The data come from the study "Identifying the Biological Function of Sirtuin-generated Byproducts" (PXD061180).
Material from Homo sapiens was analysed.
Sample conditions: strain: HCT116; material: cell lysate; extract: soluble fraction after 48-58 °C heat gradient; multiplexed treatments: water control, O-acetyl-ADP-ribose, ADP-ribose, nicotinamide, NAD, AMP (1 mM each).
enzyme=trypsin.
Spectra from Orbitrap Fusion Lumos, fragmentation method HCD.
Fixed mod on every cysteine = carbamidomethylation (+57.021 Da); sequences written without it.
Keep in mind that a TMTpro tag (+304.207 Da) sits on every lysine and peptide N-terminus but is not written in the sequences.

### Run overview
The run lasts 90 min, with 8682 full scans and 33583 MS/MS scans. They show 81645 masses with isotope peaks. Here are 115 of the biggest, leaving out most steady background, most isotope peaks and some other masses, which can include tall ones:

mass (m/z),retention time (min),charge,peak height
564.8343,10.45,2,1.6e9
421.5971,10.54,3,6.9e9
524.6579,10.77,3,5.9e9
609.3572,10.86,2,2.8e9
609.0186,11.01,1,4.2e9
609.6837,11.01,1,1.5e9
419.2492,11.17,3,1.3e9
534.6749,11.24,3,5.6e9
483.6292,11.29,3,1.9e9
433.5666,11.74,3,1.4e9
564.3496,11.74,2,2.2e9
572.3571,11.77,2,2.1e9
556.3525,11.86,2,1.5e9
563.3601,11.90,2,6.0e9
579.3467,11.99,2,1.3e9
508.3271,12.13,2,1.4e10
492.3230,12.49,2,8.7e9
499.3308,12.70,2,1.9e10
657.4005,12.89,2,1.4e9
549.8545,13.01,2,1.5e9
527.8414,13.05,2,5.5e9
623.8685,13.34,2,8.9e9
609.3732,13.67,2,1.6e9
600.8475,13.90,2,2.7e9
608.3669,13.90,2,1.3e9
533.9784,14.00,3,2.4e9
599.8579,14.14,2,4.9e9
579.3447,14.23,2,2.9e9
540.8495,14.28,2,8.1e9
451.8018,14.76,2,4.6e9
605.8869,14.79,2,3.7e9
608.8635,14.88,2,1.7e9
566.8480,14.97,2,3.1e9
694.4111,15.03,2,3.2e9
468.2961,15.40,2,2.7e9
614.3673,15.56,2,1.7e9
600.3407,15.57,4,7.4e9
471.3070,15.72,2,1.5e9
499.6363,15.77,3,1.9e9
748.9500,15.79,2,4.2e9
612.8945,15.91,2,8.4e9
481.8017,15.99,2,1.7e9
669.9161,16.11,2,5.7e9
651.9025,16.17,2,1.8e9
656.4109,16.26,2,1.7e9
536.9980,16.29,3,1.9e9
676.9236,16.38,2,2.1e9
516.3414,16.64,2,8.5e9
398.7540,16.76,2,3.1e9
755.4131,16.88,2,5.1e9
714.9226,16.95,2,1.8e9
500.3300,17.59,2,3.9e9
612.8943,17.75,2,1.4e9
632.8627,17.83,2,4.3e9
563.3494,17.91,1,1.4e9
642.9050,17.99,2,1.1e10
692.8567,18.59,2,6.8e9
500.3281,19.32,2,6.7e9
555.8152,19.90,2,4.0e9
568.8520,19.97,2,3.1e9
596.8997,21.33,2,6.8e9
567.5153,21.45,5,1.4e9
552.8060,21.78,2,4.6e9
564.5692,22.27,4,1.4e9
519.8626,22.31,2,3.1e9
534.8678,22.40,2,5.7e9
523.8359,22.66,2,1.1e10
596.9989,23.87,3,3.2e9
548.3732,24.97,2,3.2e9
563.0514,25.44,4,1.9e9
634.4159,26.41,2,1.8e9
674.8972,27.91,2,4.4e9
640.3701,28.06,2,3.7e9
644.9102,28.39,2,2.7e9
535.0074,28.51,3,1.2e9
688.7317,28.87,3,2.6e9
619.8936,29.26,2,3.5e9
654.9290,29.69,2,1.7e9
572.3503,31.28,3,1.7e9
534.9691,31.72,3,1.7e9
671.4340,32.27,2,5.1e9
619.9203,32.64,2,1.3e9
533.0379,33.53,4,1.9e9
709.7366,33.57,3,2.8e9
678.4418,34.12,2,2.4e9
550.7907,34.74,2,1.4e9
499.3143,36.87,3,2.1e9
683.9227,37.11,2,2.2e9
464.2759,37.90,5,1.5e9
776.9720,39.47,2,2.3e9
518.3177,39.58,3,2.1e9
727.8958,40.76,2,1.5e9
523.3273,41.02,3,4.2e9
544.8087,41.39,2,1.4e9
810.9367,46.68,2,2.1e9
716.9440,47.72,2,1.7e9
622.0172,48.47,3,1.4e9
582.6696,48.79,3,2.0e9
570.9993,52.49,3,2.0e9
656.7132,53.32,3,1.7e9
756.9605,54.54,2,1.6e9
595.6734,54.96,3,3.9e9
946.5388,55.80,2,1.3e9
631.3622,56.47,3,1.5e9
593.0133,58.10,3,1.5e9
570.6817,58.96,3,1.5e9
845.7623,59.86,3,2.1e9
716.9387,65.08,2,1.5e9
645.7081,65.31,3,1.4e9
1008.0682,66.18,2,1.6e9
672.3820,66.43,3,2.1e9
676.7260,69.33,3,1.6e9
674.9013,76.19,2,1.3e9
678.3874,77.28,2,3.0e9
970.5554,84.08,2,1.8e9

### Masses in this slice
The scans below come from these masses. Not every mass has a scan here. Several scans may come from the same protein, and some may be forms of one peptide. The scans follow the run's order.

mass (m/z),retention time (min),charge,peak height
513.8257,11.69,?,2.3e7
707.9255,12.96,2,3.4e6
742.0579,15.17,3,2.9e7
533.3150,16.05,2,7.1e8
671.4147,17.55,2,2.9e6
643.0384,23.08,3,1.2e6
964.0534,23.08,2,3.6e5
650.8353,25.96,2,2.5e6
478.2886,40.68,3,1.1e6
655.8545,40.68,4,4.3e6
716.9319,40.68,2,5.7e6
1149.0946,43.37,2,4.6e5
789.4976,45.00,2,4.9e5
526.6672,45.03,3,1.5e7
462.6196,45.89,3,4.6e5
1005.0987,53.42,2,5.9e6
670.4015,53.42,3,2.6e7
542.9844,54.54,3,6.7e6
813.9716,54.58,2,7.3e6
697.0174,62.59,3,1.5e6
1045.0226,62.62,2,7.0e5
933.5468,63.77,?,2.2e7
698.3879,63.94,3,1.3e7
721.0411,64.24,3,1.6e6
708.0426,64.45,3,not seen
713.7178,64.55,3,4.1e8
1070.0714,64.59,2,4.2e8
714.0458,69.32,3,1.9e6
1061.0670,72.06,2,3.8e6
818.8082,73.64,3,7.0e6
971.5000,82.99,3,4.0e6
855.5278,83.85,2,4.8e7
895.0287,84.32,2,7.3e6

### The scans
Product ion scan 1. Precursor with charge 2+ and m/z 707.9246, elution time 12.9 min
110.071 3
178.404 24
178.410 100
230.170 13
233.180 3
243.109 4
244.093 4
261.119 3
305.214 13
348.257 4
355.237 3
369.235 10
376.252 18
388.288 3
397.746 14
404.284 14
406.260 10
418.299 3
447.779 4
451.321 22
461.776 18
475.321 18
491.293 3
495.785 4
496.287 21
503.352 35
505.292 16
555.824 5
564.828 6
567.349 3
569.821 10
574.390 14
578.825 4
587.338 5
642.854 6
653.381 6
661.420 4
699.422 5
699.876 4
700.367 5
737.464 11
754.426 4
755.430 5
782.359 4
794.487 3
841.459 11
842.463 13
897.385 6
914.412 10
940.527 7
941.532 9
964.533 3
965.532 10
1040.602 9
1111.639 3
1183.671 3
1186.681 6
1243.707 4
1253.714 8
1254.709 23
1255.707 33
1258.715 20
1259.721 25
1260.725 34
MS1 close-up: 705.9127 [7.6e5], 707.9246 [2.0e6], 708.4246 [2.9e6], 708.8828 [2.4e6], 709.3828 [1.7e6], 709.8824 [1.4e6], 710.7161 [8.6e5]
Marked peaks: 451.321 = y1+, 653.381 = y3+, 754.426 = y4+, 841.459 = y5+, 940.527 = y6+, 376.252 = b1+, 475.321 = b2+, 574.390 = b3+, 661.420 = b4+, 964.533 = b7+, 348.257 = a1+, 305.214 = whole tag
Best match: AVVSTSDK, very strong

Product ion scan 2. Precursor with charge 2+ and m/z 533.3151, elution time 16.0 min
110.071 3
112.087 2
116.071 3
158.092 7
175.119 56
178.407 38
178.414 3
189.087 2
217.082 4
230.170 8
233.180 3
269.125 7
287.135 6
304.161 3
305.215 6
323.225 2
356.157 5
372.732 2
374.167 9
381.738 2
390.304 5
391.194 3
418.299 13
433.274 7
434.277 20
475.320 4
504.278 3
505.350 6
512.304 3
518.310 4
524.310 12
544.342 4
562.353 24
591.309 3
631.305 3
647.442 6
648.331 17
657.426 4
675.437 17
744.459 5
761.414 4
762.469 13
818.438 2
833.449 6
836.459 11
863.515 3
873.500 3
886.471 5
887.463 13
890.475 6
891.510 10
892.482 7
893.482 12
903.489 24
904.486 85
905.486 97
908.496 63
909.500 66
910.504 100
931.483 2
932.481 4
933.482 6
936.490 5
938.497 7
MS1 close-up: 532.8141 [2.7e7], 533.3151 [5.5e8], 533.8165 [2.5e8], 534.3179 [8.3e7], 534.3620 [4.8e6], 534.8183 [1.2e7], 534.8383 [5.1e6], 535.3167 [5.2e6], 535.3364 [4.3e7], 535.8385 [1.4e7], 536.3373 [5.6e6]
Marked peaks: 175.119 = y1+, 304.161 = y2+, 391.194 = y3+, 504.278 = y4+, 591.309 = y5+, 648.331 = y6+, 418.299 = b1+, 475.320 = b2+, 562.353 = b3+, 675.437 = b4+, 762.469 = b5+, 891.510 = b6+, 158.092 = y1-NH3+, 287.135 = y2-NH3+, 374.167 = y3-NH3+, 631.305 = y6-NH3+, 544.342 = b3-H2O+, 657.426 = b4-H2O+, 744.459 = b5-H2O+, 873.500 = b6-H2O+, 390.304 = a1+, 647.442 = a4+, 863.515 = a6+, 524.310 = prec-H2O++, 112.087 = R-NH3 immonium, 305.215 = whole tag
Best match: LGSLSER, very strong

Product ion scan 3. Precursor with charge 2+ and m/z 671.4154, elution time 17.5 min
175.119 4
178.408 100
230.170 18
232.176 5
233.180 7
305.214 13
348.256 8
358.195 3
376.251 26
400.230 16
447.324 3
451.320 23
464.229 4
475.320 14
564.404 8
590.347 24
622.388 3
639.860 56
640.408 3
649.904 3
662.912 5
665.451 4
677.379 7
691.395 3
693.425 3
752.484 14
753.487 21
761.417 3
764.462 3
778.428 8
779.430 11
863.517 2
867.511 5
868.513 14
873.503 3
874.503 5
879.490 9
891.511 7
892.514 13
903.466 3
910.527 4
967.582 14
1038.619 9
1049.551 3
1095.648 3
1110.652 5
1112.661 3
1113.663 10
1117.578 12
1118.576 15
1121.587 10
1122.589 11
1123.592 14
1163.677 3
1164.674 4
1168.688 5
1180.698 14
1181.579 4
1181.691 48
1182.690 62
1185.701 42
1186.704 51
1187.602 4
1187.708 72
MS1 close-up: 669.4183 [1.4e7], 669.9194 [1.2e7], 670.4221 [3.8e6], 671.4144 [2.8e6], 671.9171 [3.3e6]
Marked peaks: 451.320 = y1+, 564.404 = y2+, 665.451 = y3+, 752.484 = y4+, 867.511 = y5+, 376.251 = b1+, 475.320 = b2+, 590.347 = b3+, 677.379 = b4+, 778.428 = b5+, 891.511 = b6+, 873.503 = b6-H2O+, 348.256 = a1+, 447.324 = a2+, 863.517 = a6+, 305.214 = whole tag
Best match: AVDSTLK, strong

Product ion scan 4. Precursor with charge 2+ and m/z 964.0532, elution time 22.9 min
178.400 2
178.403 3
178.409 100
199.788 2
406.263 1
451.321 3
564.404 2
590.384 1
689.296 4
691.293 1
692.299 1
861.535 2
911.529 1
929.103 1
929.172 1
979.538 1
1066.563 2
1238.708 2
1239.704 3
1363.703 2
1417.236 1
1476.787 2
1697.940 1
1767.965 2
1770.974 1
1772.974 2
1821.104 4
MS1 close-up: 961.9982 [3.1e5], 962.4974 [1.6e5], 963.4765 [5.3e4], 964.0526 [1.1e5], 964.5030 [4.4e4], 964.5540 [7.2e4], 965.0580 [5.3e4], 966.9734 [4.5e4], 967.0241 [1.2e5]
Marked peaks: 451.321 = y1+, 564.404 = y2+, 861.535 = y5+, 406.263 = b1+, 590.384 = b3+, 979.538 = b7+, 1066.563 = b8+, 1363.703 = b11+, 1476.787 = b12+
Best match: TLASSSQSPEAIK, strong

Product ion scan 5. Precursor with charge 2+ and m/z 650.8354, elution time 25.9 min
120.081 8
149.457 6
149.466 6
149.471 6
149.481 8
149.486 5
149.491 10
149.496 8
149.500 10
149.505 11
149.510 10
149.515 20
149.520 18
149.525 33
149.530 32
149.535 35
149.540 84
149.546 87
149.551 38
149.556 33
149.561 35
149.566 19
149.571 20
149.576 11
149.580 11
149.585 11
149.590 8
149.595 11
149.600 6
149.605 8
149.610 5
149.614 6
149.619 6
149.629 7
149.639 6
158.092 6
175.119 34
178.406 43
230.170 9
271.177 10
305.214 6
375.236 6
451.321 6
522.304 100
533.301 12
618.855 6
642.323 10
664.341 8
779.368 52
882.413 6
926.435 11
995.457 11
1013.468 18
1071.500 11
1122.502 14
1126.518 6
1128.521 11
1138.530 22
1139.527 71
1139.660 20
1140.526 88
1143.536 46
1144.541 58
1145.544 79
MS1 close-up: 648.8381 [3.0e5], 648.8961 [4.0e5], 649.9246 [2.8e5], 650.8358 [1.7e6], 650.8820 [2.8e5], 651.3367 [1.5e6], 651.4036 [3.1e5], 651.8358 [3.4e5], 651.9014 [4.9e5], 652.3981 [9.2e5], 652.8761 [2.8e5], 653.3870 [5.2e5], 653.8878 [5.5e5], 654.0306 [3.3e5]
Marked peaks: 175.119 = y1+, 375.236 = y3+, 522.304 = y4+, 882.413 = y7+, 533.301 = b2+, 664.341 = b3+, 779.368 = b4+, 926.435 = b5+, 1013.468 = b6+, 158.092 = y1-NH3+, 271.177 = y2-NH3+, 995.457 = b6-H2O+, 642.323 = prec-NH3++, 120.081 = F immonium, 305.214 = whole tag
Best match: NNMDFSIR, very strong

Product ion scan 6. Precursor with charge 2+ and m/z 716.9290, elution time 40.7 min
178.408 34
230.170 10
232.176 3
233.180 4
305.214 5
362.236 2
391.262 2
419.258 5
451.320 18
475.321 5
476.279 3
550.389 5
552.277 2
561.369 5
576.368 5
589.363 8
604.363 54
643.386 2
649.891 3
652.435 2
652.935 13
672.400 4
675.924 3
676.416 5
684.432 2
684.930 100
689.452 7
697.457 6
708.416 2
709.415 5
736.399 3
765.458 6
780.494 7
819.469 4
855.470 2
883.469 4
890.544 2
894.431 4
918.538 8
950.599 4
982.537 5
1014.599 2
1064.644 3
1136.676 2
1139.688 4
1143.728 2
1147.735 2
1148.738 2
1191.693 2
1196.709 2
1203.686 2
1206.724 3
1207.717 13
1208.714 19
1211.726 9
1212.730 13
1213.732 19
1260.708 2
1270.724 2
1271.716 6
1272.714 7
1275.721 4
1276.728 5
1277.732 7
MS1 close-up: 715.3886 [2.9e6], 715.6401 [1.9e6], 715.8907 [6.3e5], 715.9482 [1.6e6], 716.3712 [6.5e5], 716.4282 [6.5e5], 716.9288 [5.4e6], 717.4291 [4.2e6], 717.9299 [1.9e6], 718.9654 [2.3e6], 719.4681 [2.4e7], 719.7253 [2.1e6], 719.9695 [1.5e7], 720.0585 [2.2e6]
Marked peaks: 451.320 = y1+, 550.389 = y2+, 697.457 = y3+, 1014.599 = y6+, 419.258 = b1+, 476.279 = b2+, 589.363 = b3+, 736.399 = b4+, 883.469 = b5+, 982.537 = b6+, 780.494 = y4-CH4SO+, 950.599 = y6-CH4SO+, 672.400 = b4-CH4SO+, 819.469 = b5-CH4SO+, 918.538 = b6-CH4SO+, 391.262 = a1+, 561.369 = a3+, 855.470 = a5+, 684.930 = prec-CH4SO++, 708.416 = prec-NH3++, 305.214 = whole tag
Best match: NGLM[Oxidation]FVK, strong

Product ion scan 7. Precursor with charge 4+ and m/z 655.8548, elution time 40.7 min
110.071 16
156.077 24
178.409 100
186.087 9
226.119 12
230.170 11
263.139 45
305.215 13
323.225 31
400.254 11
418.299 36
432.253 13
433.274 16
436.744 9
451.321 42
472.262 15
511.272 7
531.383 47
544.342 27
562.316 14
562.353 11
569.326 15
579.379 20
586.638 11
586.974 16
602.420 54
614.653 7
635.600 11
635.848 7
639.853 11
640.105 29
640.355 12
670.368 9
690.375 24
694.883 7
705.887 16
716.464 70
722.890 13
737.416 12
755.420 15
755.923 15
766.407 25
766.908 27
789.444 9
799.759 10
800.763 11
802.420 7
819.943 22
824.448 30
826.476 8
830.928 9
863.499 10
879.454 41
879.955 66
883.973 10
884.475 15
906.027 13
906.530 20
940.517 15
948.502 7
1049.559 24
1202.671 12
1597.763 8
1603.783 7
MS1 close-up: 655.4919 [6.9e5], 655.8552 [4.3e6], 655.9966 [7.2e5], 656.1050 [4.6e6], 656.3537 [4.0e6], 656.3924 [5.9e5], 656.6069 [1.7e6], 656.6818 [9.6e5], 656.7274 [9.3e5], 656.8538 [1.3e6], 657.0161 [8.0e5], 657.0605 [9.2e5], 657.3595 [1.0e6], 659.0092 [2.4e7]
Marked peaks: 451.321 = y1+, 579.379 = y2+, 433.274 = b1+, 562.316 = b2+, 690.375 = b3+, 789.444 = b4+, 1202.671 = b9+, 670.368 = b10++, 705.887 = b11++, 755.420 = b12++, 819.943 = b13++, 883.973 = b14++, 562.353 = y2-NH3+, 639.853 = prec-CH4SO++++, 110.071 = H immonium, 305.215 = whole tag, 640.105 = prec-CH4SO++++ M+1, 640.355 = prec-CH4SO++++ M+2, 755.923 = b12++ M+1, 884.475 = b14++ M+1
Best match: QEQVTAAVAHAVEQQM[Oxidation]QK, very strong

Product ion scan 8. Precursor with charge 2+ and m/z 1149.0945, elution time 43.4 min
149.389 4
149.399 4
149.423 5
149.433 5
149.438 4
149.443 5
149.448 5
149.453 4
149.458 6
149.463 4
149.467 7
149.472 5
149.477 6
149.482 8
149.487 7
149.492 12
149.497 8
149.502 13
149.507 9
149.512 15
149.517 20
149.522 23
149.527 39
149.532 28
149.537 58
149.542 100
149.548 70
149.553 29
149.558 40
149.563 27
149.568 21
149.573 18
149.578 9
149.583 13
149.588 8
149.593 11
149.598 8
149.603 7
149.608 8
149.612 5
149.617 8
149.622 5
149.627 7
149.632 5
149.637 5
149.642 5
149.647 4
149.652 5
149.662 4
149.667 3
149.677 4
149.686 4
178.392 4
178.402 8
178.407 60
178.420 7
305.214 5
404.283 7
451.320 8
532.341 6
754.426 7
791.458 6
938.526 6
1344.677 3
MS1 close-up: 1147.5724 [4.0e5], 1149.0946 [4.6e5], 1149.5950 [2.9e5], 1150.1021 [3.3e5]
Marked peaks: 451.320 = y1+, 754.426 = y4+, 404.283 = b1+, 532.341 = b2+, 791.458 = b5+, 938.526 = b6+, 1344.677 = b10+, 305.214 = whole tag
Best match: VQSTAFFSGDQASTDK, strong

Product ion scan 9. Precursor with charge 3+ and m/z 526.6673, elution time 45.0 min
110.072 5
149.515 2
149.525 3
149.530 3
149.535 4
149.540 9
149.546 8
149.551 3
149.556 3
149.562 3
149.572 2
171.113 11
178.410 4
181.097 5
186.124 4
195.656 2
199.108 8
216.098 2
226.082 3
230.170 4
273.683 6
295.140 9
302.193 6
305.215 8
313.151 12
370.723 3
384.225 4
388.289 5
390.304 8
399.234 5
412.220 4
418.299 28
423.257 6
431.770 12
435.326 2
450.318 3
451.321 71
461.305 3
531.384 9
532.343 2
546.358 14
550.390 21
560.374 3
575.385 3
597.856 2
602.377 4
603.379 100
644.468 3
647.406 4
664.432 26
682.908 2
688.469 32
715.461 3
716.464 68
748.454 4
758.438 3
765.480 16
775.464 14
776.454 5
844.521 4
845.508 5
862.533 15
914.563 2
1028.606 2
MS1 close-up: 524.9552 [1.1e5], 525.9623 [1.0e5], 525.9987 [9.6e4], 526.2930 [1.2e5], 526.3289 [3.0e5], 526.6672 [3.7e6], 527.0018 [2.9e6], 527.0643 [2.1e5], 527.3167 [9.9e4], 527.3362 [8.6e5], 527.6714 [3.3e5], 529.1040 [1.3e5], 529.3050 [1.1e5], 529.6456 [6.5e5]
Marked peaks: 451.321 = y1+, 550.390 = y2+, 664.432 = y3+, 765.480 = y4+, 862.533 = y5+, 431.770 = y5++, 418.299 = b1+, 546.358 = b2+, 603.379 = b3+, 716.464 = b4+, 914.563 = b6+, 1028.606 = b7+, 647.406 = y3-NH3+, 748.454 = y4-NH3+, 844.521 = y5-H2O+, 845.508 = y5-NH3+, 423.257 = y5-NH3++, 390.304 = a1+, 575.385 = a3+, 688.469 = a4+, 171.113 = internal GL, 181.097 = internal PT-H2O, 199.108 = internal PT, 216.098 = internal TN, 295.140 = internal PTN-H2O, 313.151 = internal PTN, 412.220 = internal PTNV, 305.215 = whole tag
Best match: IQGLPTNVK, very strong

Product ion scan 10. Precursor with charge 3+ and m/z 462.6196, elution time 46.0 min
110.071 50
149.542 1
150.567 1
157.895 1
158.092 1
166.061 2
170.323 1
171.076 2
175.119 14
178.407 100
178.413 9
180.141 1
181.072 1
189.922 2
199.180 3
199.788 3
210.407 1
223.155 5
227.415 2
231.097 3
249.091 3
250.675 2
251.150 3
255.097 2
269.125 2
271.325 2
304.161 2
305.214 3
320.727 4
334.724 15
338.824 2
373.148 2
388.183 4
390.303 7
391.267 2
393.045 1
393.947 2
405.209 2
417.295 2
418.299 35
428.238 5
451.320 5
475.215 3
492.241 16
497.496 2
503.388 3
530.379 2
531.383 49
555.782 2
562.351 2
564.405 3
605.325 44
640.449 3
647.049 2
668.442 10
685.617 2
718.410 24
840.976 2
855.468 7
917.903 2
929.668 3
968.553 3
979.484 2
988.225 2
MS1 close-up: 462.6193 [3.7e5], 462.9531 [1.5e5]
Marked peaks: 175.119 = y1+, 304.161 = y2+, 405.209 = y3+, 492.241 = y4+, 605.325 = y5+, 718.410 = y6+, 855.468 = y7+, 428.238 = y7++, 968.553 = y8+, 418.299 = b1+, 531.383 = b2+, 668.442 = b3+, 334.724 = b3++, 391.267 = b4++, 158.092 = y1-NH3+, 388.183 = y3-NH3+, 475.215 = y4-NH3+, 390.303 = a1+, 503.388 = a2+, 640.449 = a3+, 223.155 = internal IH-CO, 231.097 = internal TE, 251.150 = internal IH, 110.071 = H immonium, 305.214 = whole tag
Best match: LIHILSTER, very strong

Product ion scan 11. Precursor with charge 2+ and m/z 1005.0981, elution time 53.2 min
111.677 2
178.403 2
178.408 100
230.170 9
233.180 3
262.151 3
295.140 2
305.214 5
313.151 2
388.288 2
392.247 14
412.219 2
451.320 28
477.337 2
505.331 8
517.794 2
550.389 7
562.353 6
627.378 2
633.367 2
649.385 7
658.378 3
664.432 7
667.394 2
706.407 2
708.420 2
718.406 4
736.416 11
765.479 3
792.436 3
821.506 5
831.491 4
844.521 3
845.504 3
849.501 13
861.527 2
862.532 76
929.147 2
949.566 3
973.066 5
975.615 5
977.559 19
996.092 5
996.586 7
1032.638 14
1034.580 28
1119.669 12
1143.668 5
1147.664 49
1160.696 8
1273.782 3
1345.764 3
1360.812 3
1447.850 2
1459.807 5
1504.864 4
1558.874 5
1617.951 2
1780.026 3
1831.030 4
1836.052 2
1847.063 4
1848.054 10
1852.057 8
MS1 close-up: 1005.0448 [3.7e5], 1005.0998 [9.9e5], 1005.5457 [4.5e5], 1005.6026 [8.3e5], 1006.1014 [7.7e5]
Against scan 9, this peptide measures about 431.20 Da heavier. Recurring here: scan 9's y1+, y2+, y3+, y4+ and y5+. Shifted by that mass: that scan's b1+ to 849.501 (b6+ here), b2+ to 977.559 (b7+ here), b3+ to 1034.580 (b8+ here), b4+ to 1147.664 (b9+ here), b6+ to 1345.764 (b11+ here).
Marked peaks: 451.320 = y1+, 550.389 = y2+, 664.432 = y3+, 765.479 = y4+, 862.532 = y5+, 975.615 = y6+, 1032.638 = y7+, 1160.696 = y8+, 1273.782 = y9+, 1360.812 = y10+, 1447.850 = y11+, 1504.864 = y12+, 1617.951 = y13+, 392.247 = b1+, 505.331 = b2+, 562.353 = b3+, 649.385 = b4+, 736.416 = b5+, 849.501 = b6+, 977.559 = b7+, 1034.580 = b8+, 1147.664 = b9+, 1345.764 = b11+, 1459.807 = b12+, 1558.874 = b13+, 844.521 = y5-H2O+, 845.504 = y5-NH3+, 1143.668 = y8-NH3+, 718.406 = b5-H2O+, 831.491 = b6-H2O+, 477.337 = a2+, 708.420 = a5+, 821.506 = a6+, 949.566 = a7+, 1119.669 = a9+, 996.092 = prec-H2O++, 996.586 = prec-NH3++, 295.140 = internal PTN-H2O, 313.151 = internal PTN, 412.219 = internal PTNV, 305.214 = whole tag
Best match: SLGSSIQGLPTNVK, very strong

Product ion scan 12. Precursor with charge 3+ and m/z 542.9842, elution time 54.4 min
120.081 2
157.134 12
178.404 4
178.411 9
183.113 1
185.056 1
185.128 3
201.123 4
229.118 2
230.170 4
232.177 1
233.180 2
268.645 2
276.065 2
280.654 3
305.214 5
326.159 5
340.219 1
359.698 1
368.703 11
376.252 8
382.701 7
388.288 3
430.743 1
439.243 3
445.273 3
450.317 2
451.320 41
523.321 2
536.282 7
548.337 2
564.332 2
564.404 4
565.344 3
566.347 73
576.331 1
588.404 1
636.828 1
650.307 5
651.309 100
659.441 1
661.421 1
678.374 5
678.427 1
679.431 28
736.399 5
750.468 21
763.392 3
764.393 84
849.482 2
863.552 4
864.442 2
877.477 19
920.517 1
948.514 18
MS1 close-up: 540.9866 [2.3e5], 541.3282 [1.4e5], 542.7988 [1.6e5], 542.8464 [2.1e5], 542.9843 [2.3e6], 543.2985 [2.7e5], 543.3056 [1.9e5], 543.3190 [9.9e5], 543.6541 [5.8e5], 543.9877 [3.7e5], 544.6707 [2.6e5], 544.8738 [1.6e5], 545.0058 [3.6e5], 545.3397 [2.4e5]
Marked peaks: 451.320 = y1+, 566.347 = y2+, 679.431 = y3+, 340.219 = y3++, 750.468 = y4+, 863.552 = y5+, 376.252 = b1+, 536.282 = b2+, 651.309 = b3+, 764.393 = b4+, 877.477 = b5+, 948.514 = b6+, 548.337 = y2-H2O+, 661.421 = y3-H2O+, 736.399 = a4+, 849.482 = a5+, 920.517 = a6+, 157.134 = internal LA-CO, 185.128 = internal LA, 201.123 = internal DI-CO, 229.118 = internal DI, 276.065 = internal CD, 305.214 = whole tag
Best match: ACDILAIDK, very strong

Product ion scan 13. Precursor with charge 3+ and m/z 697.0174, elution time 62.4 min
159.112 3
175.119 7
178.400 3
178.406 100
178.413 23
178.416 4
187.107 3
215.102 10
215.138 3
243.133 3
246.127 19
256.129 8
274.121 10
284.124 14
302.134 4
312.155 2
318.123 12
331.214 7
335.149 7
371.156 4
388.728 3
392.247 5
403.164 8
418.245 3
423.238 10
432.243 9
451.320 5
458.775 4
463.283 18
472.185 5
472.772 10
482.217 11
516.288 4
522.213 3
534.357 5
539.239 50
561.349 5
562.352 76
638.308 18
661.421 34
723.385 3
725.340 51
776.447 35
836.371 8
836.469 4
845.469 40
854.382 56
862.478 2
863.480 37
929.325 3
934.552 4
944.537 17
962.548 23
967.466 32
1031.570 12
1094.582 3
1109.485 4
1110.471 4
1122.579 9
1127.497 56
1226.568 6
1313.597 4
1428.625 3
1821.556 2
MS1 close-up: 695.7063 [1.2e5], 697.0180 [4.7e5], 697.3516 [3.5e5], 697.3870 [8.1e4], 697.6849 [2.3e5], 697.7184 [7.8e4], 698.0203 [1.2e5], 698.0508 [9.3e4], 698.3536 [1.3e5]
Marked peaks: 175.119 = y1+, 335.149 = y2+, 482.217 = y3+, 539.239 = y4+, 638.308 = y5+, 725.340 = y6+, 854.382 = y7+, 967.466 = y8+, 1127.497 = y9+, 1226.568 = y10+, 1313.597 = y11+, 1428.625 = y12+, 392.247 = b1+, 463.283 = b2+, 562.352 = b3+, 661.421 = b4+, 776.447 = b5+, 863.480 = b6+, 962.548 = b7+, 1122.579 = b8+, 318.123 = y2-NH3+, 522.213 = y4-NH3+, 836.371 = y7-H2O+, 1109.485 = y9-H2O+, 1110.471 = y9-NH3+, 845.469 = b6-H2O+, 944.537 = b7-H2O+, 534.357 = a3+, 934.552 = a7+, 1094.582 = a8+, 159.112 = internal SV-CO, 187.107 = internal SV, 215.102 = internal VD, 215.138 = internal LE-CO, 243.133 = internal LE, 246.127 = internal CL-CO, 274.121 = internal CL, 284.124 = internal VDS-H2O, 302.134 = internal VDS, 403.164 = internal CLE
Best match: SAVVDSVCLESVGFCR, very strong

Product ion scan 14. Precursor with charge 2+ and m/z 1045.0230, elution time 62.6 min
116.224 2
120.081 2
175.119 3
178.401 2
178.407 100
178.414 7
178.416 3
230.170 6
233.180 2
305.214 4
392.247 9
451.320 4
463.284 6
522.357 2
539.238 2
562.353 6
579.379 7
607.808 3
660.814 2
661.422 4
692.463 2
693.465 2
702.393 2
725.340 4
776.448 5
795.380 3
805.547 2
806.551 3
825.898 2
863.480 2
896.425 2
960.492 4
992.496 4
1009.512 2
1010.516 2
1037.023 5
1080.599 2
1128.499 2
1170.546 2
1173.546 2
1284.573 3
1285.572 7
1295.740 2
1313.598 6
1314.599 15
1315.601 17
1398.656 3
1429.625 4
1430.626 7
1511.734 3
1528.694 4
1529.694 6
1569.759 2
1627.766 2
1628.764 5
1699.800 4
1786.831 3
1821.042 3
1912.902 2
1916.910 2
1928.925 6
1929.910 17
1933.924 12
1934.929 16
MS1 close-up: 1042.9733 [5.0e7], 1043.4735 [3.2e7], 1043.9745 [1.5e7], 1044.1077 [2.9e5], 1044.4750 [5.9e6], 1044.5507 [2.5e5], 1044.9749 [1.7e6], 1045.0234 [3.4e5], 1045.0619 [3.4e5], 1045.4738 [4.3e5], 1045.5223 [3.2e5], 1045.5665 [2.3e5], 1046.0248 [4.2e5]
Same neutral mass as scan 13, at another charge and at about the same time. Recurring here: that scan's b3+, b4+, b5+, b6+, y1+, y4+, y6+ and y11+.
Marked peaks: 175.119 = y1+, 539.238 = y4+, 725.340 = y6+, 1313.598 = y11+, 392.247 = b1+, 463.284 = b2+, 562.353 = b3+, 661.422 = b4+, 776.448 = b5+, 863.480 = b6+, 120.081 = F immonium, 305.214 = whole tag
Best match: SAVVDSVCLESVGFCR, strong

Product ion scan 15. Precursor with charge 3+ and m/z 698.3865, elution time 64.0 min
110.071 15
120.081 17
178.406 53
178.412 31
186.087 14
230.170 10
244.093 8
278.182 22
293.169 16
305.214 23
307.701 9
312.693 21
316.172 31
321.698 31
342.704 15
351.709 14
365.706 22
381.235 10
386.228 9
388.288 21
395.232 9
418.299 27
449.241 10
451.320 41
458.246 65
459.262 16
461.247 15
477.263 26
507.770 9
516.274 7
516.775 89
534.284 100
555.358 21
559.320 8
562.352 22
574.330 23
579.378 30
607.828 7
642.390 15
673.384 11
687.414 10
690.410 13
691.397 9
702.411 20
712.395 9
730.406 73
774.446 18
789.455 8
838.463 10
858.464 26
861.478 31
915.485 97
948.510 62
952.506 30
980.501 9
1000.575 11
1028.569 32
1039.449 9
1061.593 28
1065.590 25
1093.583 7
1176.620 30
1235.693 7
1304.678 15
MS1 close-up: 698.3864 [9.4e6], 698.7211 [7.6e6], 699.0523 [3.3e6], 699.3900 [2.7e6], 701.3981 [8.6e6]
Marked peaks: 461.247 = y4+, 574.330 = y5+, 687.414 = y6+, 774.446 = y7+, 861.478 = y8+, 948.510 = y9+, 1061.593 = y10+, 1176.620 = y11+, 1304.678 = y12+, 418.299 = b1+, 555.358 = b2+, 278.182 = b2++, 642.390 = b3+, 321.698 = b3++, 789.455 = b4+, 395.232 = b4++, 459.262 = b5++, 516.775 = b6++, 312.693 = b3-H2O++, 386.228 = b4-H2O++, 507.770 = b6-H2O++, 607.828 = b8-H2O++, 110.071 = H immonium, 120.081 = F immonium, 305.214 = whole tag
Best match: IHSFQDLSSSILAQSR, strong

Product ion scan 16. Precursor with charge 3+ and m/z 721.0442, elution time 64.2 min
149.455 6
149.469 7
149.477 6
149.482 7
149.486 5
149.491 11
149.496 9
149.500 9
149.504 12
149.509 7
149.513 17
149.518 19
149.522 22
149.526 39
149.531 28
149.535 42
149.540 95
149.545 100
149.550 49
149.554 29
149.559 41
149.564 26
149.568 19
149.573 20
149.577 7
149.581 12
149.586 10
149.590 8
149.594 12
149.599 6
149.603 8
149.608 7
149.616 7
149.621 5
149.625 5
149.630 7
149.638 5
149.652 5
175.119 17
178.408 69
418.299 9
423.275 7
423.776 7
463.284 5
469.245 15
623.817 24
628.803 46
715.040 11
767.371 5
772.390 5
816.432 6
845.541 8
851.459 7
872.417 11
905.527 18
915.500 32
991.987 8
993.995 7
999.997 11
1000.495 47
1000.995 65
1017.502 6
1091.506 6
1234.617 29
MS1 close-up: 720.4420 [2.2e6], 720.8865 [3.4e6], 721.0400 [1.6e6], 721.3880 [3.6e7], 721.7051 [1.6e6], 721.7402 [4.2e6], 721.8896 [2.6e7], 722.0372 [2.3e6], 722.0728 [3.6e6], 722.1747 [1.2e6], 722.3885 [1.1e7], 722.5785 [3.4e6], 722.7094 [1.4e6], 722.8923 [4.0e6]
Marked peaks: 175.119 = y1+, 816.432 = y7+, 915.500 = y8+, 628.803 = y11++, 872.417 = y16++, 418.299 = b1+, 905.527 = b6+, 715.040 = prec-H2O+++
Best match: IATSLDGFDVASVQQQR with a sodium ion in place of a proton (+21.982 Da) (unlocalised), very weak

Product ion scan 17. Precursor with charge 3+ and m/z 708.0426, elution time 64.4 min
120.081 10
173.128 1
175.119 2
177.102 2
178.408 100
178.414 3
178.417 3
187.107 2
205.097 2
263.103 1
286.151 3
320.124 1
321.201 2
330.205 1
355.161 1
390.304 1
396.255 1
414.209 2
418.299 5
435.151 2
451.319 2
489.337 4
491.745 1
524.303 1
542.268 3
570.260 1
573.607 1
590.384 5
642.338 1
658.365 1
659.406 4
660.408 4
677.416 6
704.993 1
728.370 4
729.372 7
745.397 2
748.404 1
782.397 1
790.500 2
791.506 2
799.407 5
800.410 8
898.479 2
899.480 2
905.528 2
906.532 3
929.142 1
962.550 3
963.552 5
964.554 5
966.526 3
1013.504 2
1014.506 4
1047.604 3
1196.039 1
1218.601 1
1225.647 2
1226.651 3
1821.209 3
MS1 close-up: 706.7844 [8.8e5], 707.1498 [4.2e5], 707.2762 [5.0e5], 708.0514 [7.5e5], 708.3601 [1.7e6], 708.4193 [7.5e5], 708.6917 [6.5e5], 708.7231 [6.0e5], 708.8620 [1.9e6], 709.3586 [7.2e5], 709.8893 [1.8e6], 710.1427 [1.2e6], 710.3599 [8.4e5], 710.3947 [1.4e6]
Marked peaks: -
Best match: not identified

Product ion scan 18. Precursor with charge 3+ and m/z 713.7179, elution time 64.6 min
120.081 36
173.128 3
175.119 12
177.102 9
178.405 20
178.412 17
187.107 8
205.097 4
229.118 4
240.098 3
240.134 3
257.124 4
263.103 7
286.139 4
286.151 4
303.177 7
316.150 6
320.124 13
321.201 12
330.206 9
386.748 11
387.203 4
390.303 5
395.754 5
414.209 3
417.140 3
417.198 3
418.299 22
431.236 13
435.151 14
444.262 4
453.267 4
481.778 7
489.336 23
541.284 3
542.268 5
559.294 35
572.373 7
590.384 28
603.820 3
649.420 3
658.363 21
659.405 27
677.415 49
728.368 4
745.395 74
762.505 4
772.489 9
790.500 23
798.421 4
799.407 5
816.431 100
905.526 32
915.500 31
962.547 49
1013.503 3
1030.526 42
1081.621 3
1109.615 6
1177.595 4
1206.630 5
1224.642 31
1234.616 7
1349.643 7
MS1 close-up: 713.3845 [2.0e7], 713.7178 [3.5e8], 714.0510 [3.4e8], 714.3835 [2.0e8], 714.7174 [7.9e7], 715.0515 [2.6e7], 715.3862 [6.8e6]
Marked peaks: 175.119 = y1+, 303.177 = y2+, 431.236 = y3+, 559.294 = y4+, 658.363 = y5+, 745.395 = y6+, 816.431 = y7+, 915.500 = y8+, 1030.526 = y9+, 1177.595 = y10+, 1234.616 = y11+, 1349.643 = y12+, 418.299 = b1+, 489.336 = b2+, 590.384 = b3+, 677.415 = b4+, 790.500 = b5+, 905.526 = b6+, 962.547 = b7+, 1109.615 = b8+, 1224.642 = b9+, 286.151 = y2-NH3+, 414.209 = y3-NH3+, 541.284 = y4-H2O+, 542.268 = y4-NH3+, 728.368 = y6-NH3+, 798.421 = y7-H2O+, 799.407 = y7-NH3+, 1013.503 = y9-NH3+, 572.373 = b3-H2O+, 659.405 = b4-H2O+, 772.489 = b5-H2O+, 1206.630 = b9-H2O+, 390.303 = a1+, 649.420 = a4+, 762.505 = a5+, 1081.621 = a8+, 177.102 = internal GF-CO, 187.107 = internal SV, 205.097 = internal GF, 229.118 = internal LD, 257.124 = internal QQ, 263.103 = internal FD, 286.139 = internal LDG, 316.150 = internal SLD, 320.124 = internal DGF, 417.198 = internal TSLD, 435.151 = internal DGFD, 120.081 = F immonium
Best match: IATSLDGFDVASVQQQR, very strong

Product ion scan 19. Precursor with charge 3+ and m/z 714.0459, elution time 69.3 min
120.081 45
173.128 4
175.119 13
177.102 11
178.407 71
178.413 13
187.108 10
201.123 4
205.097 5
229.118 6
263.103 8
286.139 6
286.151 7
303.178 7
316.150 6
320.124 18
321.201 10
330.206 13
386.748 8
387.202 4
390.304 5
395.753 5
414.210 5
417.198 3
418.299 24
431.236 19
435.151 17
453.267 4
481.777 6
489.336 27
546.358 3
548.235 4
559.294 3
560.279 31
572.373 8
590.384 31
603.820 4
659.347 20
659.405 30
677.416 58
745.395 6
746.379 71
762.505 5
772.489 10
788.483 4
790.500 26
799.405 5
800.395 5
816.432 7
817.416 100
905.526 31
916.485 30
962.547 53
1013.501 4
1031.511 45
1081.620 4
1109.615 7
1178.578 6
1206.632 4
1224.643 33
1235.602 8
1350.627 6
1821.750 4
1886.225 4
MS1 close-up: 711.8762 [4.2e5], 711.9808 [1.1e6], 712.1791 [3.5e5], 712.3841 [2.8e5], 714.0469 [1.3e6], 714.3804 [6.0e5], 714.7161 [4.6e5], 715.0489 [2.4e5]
Relative to scan 18, the neutral mass is about 0.98 Da heavier. The peaks in common include that scan's b5+, b6+, b7+, b8+, b9+, y1+, y2+ and y3+. Moved by the same mass: that scan's y4+ to 560.279, y5+ to 659.347, y6+ to 746.379, y7+ to 817.416, y8+ to 916.485.
Marked peaks: 175.119 = y1+, 303.178 = y2+, 431.236 = y3+, 560.279 = y4+, 659.347 = y5+, 746.379 = y6+, 817.416 = y7+, 916.485 = y8+, 1031.511 = y9+, 1178.578 = y10+, 1235.602 = y11+, 1350.627 = y12+, 418.299 = b1+, 489.336 = b2+, 590.384 = b3+, 677.416 = b4+, 790.500 = b5+, 905.526 = b6+, 962.547 = b7+, 1109.615 = b8+, 1224.643 = b9+, 286.151 = y2-NH3+, 414.210 = y3-NH3+, 799.405 = y7-H2O+, 800.395 = y7-NH3+, 1013.501 = y9-H2O+, 572.373 = b3-H2O+, 659.405 = b4-H2O+, 772.489 = b5-H2O+, 1206.632 = b9-H2O+, 390.304 = a1+, 762.505 = a5+, 1081.620 = a8+, 173.128 = internal SL-CO, 177.102 = internal GF-CO, 187.108 = internal SV, 201.123 = internal SL, 205.097 = internal GF, 229.118 = internal LD, 263.103 = internal FD, 286.139 = internal LDG, 316.150 = internal SLD, 320.124 = internal DGF, 417.198 = internal TSLD, 435.151 = internal DGFD, 120.081 = F immonium
Best match: IATSLDGFDVASVQ[Deamidated]QQR, very strong

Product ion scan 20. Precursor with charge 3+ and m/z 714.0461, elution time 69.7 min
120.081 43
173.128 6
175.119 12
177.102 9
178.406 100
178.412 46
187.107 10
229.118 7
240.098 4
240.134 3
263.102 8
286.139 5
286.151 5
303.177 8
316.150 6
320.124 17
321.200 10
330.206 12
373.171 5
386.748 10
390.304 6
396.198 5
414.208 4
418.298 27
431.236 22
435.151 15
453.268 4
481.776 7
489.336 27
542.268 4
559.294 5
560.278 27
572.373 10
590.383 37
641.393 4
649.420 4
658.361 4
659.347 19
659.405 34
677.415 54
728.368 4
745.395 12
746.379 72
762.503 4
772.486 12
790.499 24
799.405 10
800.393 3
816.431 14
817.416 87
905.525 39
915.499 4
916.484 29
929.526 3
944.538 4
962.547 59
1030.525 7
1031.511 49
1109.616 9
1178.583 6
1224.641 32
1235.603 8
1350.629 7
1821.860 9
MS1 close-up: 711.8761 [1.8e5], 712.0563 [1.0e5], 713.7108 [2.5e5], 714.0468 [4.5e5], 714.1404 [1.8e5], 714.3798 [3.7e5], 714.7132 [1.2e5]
Same precursor as scan 19 and at about the same time. The peaks in common include scan 19's y5+, y6+, y7+, y8+, y9+, y10+, y11+ and y12+.
Marked peaks: 175.119 = y1+, 303.177 = y2+, 431.236 = y3+, 560.278 = y4+, 659.347 = y5+, 746.379 = y6+, 817.416 = y7+, 916.484 = y8+, 1031.511 = y9+, 1178.583 = y10+, 1235.603 = y11+, 1350.629 = y12+, 418.298 = b1+, 489.336 = b2+, 590.383 = b3+, 677.415 = b4+, 790.499 = b5+, 905.525 = b6+, 962.547 = b7+, 1109.616 = b8+, 1224.641 = b9+, 286.151 = y2-NH3+, 414.208 = y3-NH3+, 542.268 = y4-H2O+, 728.368 = y6-H2O+, 799.405 = y7-H2O+, 800.393 = y7-NH3+, 572.373 = b3-H2O+, 659.405 = b4-H2O+, 772.486 = b5-H2O+, 944.538 = b7-H2O+, 390.304 = a1+, 649.420 = a4+, 762.503 = a5+, 187.107 = internal SV, 229.118 = internal LD, 263.102 = internal FD, 286.139 = internal LDG, 316.150 = internal SLD, 320.124 = internal DGF, 373.171 = internal SLDG, 435.151 = internal DGFD, 120.081 = F immonium
Best match: IATSLDGFDVASVQ[Deamidated]QQR, strong

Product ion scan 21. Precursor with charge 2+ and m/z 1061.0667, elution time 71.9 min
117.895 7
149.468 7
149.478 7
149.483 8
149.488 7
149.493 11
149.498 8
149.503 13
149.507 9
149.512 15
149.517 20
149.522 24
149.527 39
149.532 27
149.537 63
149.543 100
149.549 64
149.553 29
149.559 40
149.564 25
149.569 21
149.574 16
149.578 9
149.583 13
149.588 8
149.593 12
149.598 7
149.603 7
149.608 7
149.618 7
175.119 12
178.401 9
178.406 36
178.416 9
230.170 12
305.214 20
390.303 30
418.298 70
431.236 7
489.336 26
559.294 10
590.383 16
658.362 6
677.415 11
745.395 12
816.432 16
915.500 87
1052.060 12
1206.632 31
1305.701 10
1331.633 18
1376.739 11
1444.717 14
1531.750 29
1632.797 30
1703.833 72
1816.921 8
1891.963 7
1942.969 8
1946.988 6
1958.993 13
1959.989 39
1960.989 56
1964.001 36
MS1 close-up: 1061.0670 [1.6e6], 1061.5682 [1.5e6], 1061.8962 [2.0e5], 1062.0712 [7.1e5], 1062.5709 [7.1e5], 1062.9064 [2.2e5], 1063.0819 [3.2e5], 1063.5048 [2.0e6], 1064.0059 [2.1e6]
Marked peaks: 175.119 = y1+, 431.236 = y3+, 559.294 = y4+, 658.362 = y5+, 745.395 = y6+, 816.432 = y7+, 915.500 = y8+, 1331.633 = y12+, 1444.717 = y13+, 1531.750 = y14+, 1632.797 = y15+, 1703.833 = y16+, 418.298 = b1+, 489.336 = b2+, 590.383 = b3+, 677.415 = b4+, 1206.632 = b9+, 1305.701 = b10+, 1376.739 = b11+, 390.303 = a1+, 1052.060 = prec-H2O++, 305.214 = whole tag
Best match: IATSLD[Dehydrated]GFDVASVQQQR, weak or IATSLDGFD[Dehydrated]VASVQQQR, weak
Positional isomers that this scan does not fully resolve.

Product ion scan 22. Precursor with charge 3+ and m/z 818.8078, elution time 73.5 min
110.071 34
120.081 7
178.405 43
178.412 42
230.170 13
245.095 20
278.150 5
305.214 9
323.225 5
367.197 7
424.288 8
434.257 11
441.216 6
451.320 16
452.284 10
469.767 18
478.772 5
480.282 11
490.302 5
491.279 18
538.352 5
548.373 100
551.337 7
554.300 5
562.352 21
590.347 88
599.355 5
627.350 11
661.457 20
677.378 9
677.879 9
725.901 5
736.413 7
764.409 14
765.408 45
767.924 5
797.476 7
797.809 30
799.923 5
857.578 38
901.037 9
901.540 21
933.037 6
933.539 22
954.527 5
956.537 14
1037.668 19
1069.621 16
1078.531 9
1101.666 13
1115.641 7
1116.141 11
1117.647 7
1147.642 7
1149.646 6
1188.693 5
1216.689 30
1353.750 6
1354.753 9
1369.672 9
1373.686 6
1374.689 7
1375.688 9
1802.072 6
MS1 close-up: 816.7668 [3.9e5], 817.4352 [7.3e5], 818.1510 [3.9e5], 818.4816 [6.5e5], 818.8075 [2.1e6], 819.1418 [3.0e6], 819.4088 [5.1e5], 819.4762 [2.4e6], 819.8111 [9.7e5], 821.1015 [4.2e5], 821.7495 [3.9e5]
Marked peaks: 451.320 = y1+, 548.373 = y2+, 661.457 = y3+, 857.578 = y5+, 1101.666 = y7+, 551.337 = y7++, 933.037 = y14++, 434.257 = b1+, 491.279 = b2+, 590.347 = b3+, 956.537 = b7+, 1069.621 = b8+, 1216.689 = b9+, 1353.750 = b10+, 677.378 = b10++, 725.901 = b11++, 1037.668 = y7-CH4SO+, 901.037 = y14-CH4SO++, 562.352 = a3+, 1188.693 = a9+, 797.476 = prec-CH4SO+++, 245.095 = internal PM[Oxidation], 367.197 = internal PPTA, 441.216 = internal PM[Oxidation]PV, 480.282 = internal PPTAL, 554.300 = internal PM[Oxidation]PVL, 627.350 = internal PPTALF, 110.071 = H immonium, 120.081 = F immonium, 305.214 = whole tag, 677.879 = b10++ M+1, 1354.753 = b10+ M+1
Best match: EGVPPTALFHPM[Oxidation]PVLPK, very strong

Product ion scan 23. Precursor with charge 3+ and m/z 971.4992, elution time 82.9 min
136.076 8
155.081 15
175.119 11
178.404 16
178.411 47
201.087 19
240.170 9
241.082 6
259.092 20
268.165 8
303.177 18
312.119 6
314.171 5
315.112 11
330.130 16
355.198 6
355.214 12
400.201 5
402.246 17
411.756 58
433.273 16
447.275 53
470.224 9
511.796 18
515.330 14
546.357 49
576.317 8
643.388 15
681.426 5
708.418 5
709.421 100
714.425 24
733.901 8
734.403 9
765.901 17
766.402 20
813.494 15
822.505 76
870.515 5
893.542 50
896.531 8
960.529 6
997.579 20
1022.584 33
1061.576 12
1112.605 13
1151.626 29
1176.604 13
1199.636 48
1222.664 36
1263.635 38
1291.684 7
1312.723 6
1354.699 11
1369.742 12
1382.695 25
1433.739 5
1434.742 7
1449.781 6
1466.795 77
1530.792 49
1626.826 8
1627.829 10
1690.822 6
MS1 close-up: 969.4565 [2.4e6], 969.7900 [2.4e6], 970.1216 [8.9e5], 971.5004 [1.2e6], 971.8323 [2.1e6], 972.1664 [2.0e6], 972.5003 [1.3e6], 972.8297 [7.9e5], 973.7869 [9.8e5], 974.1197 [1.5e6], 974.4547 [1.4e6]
Marked peaks: 175.119 = y1+, 303.177 = y2+, 402.246 = y3+, 515.330 = y4+, 643.388 = y5+, 714.425 = y6+, 813.494 = y7+, 960.529 = y8+, 1061.576 = y9+, 1176.604 = y10+, 1263.635 = y11+, 1433.739 = y13+, 1530.792 = y14+, 765.901 = y14++, 1690.822 = y15+, 433.273 = b2+, 546.357 = b3+, 709.421 = b4+, 822.505 = b5+, 893.542 = b6+, 1022.584 = b7+, 1151.626 = b8+, 1222.664 = b9+, 1382.695 = b10+, 896.531 = y8-CH4SO+, 997.579 = y9-CH4SO+, 1112.605 = y10-CH4SO+, 1199.636 = y11-CH4SO+, 1312.723 = y12-CH4SO+, 1369.742 = y13-CH4SO+, 1466.795 = y14-CH4SO+, 733.901 = y14-CH4SO++, 1626.826 = y15-CH4SO+, 681.426 = a4+, 1354.699 = a10+, 155.081 = internal PG, 201.087 = internal AE, 241.082 = internal EE-H2O, 259.092 = internal EE, 268.165 = internal PGI, 312.119 = internal AEE-H2O, 314.171 = internal LAE, 315.112 = internal CPG, 330.130 = internal AEE, 355.198 = internal PGIS, 470.224 = internal PGISD, 136.076 = Y immonium, 734.403 = y14-CH4SO++ M+1, 766.402 = y14++ M+1, 1434.742 = y13+ M+1, 1627.829 = y15-CH4SO+ M+1
Best match: GAIYLAEEACPGISDTM[Oxidation]VAQLVQR, very strong

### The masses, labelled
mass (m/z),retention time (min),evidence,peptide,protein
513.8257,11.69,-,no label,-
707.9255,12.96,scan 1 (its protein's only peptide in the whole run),AVVSTSDK,PTPRE (rests on one peptide)
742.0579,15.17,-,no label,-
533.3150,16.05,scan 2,LGSLSER,PLIN3
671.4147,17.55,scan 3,AVDSTLK,BIRC6
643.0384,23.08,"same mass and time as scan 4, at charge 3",TLASSSQSPEAIK,BIRC6
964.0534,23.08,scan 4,TLASSSQSPEAIK,BIRC6
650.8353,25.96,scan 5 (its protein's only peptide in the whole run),NNMDFSIR,SIRPG (or a close relative) (rests on one peptide)
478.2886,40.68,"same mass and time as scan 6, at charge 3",NGLM[Oxidation]FVK,RNASEH2B
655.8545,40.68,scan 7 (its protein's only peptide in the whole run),QEQVTAAVAHAVEQQM[Oxidation]QK,CHERP (rests on one peptide)
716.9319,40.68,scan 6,NGLM[Oxidation]FVK,RNASEH2B
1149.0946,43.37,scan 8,VQSTAFFSGDQASTDK,RNASEH2B
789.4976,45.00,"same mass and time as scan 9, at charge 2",IQGLPTNVK,PLIN3
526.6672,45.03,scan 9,IQGLPTNVK,PLIN3
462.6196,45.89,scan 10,LIHILSTER,BIRC6
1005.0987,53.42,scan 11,SLGSSIQGLPTNVK,PLIN3
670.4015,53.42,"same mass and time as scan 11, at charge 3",SLGSSIQGLPTNVK,PLIN3
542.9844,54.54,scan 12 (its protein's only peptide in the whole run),ACDILAIDK,DFFA (rests on one peptide)
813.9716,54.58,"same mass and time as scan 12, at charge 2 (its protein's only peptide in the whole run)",ACDILAIDK,DFFA (rests on one peptide)
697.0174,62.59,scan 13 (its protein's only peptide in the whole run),SAVVDSVCLESVGFCR,GNB1L (rests on one peptide)
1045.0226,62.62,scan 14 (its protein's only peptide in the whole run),SAVVDSVCLESVGFCR,GNB1L (rests on one peptide)
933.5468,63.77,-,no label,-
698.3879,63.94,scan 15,IHSFQDLSSSILAQSR,PLIN3
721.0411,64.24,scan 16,IATSLDGFDVASVQQQR with a sodium ion in place of a proton (+21.982 Da) (unlocalised) (only a guess),"PLIN3, if the peptide is right"
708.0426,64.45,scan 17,no label,-
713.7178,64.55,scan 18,IATSLDGFDVASVQQQR,PLIN3
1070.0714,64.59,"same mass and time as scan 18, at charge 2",IATSLDGFDVASVQQQR,PLIN3
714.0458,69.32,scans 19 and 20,IATSLDGFDVASVQ[Deamidated]QQR,PLIN3
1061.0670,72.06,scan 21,IATSLD[Dehydrated]GFDVASVQQQR (site uncertain),PLIN3
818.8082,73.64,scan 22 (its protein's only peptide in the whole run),EGVPPTALFHPM[Oxidation]PVLPK,CTDP1 (rests on one peptide)
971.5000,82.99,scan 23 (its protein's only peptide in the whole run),GAIYLAEEACPGISDTM[Oxidation]VAQLVQR,STK24 (rests on one peptide)
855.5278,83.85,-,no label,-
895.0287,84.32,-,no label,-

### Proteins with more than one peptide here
- Scans 2, 9, 11, 15, 18, 19, 20 and 21: 5 peptides of Perilipin-3 (PLIN3, O60664). These scans cover residues 214-230, 239-245, 343-356 and 376-391 of its 434 residues. Scan 16 may belong here too.
- Scans 3, 4 and 10: 3 peptides of Dual E2 ubiquitin-conjugating enzyme/E3 ubiquitin-protein ligase BIRC6 (BIRC6, Q9NR09). These scans cover residues 2815-2823, 3140-3146 and 3612-3624 of its 4857 residues.
- Scans 6 and 8: 2 peptides of Ribonuclease H2 subunit B (RNASEH2B, Q5TBB1). These scans cover residues 33-39 and 189-204 of its 312 residues.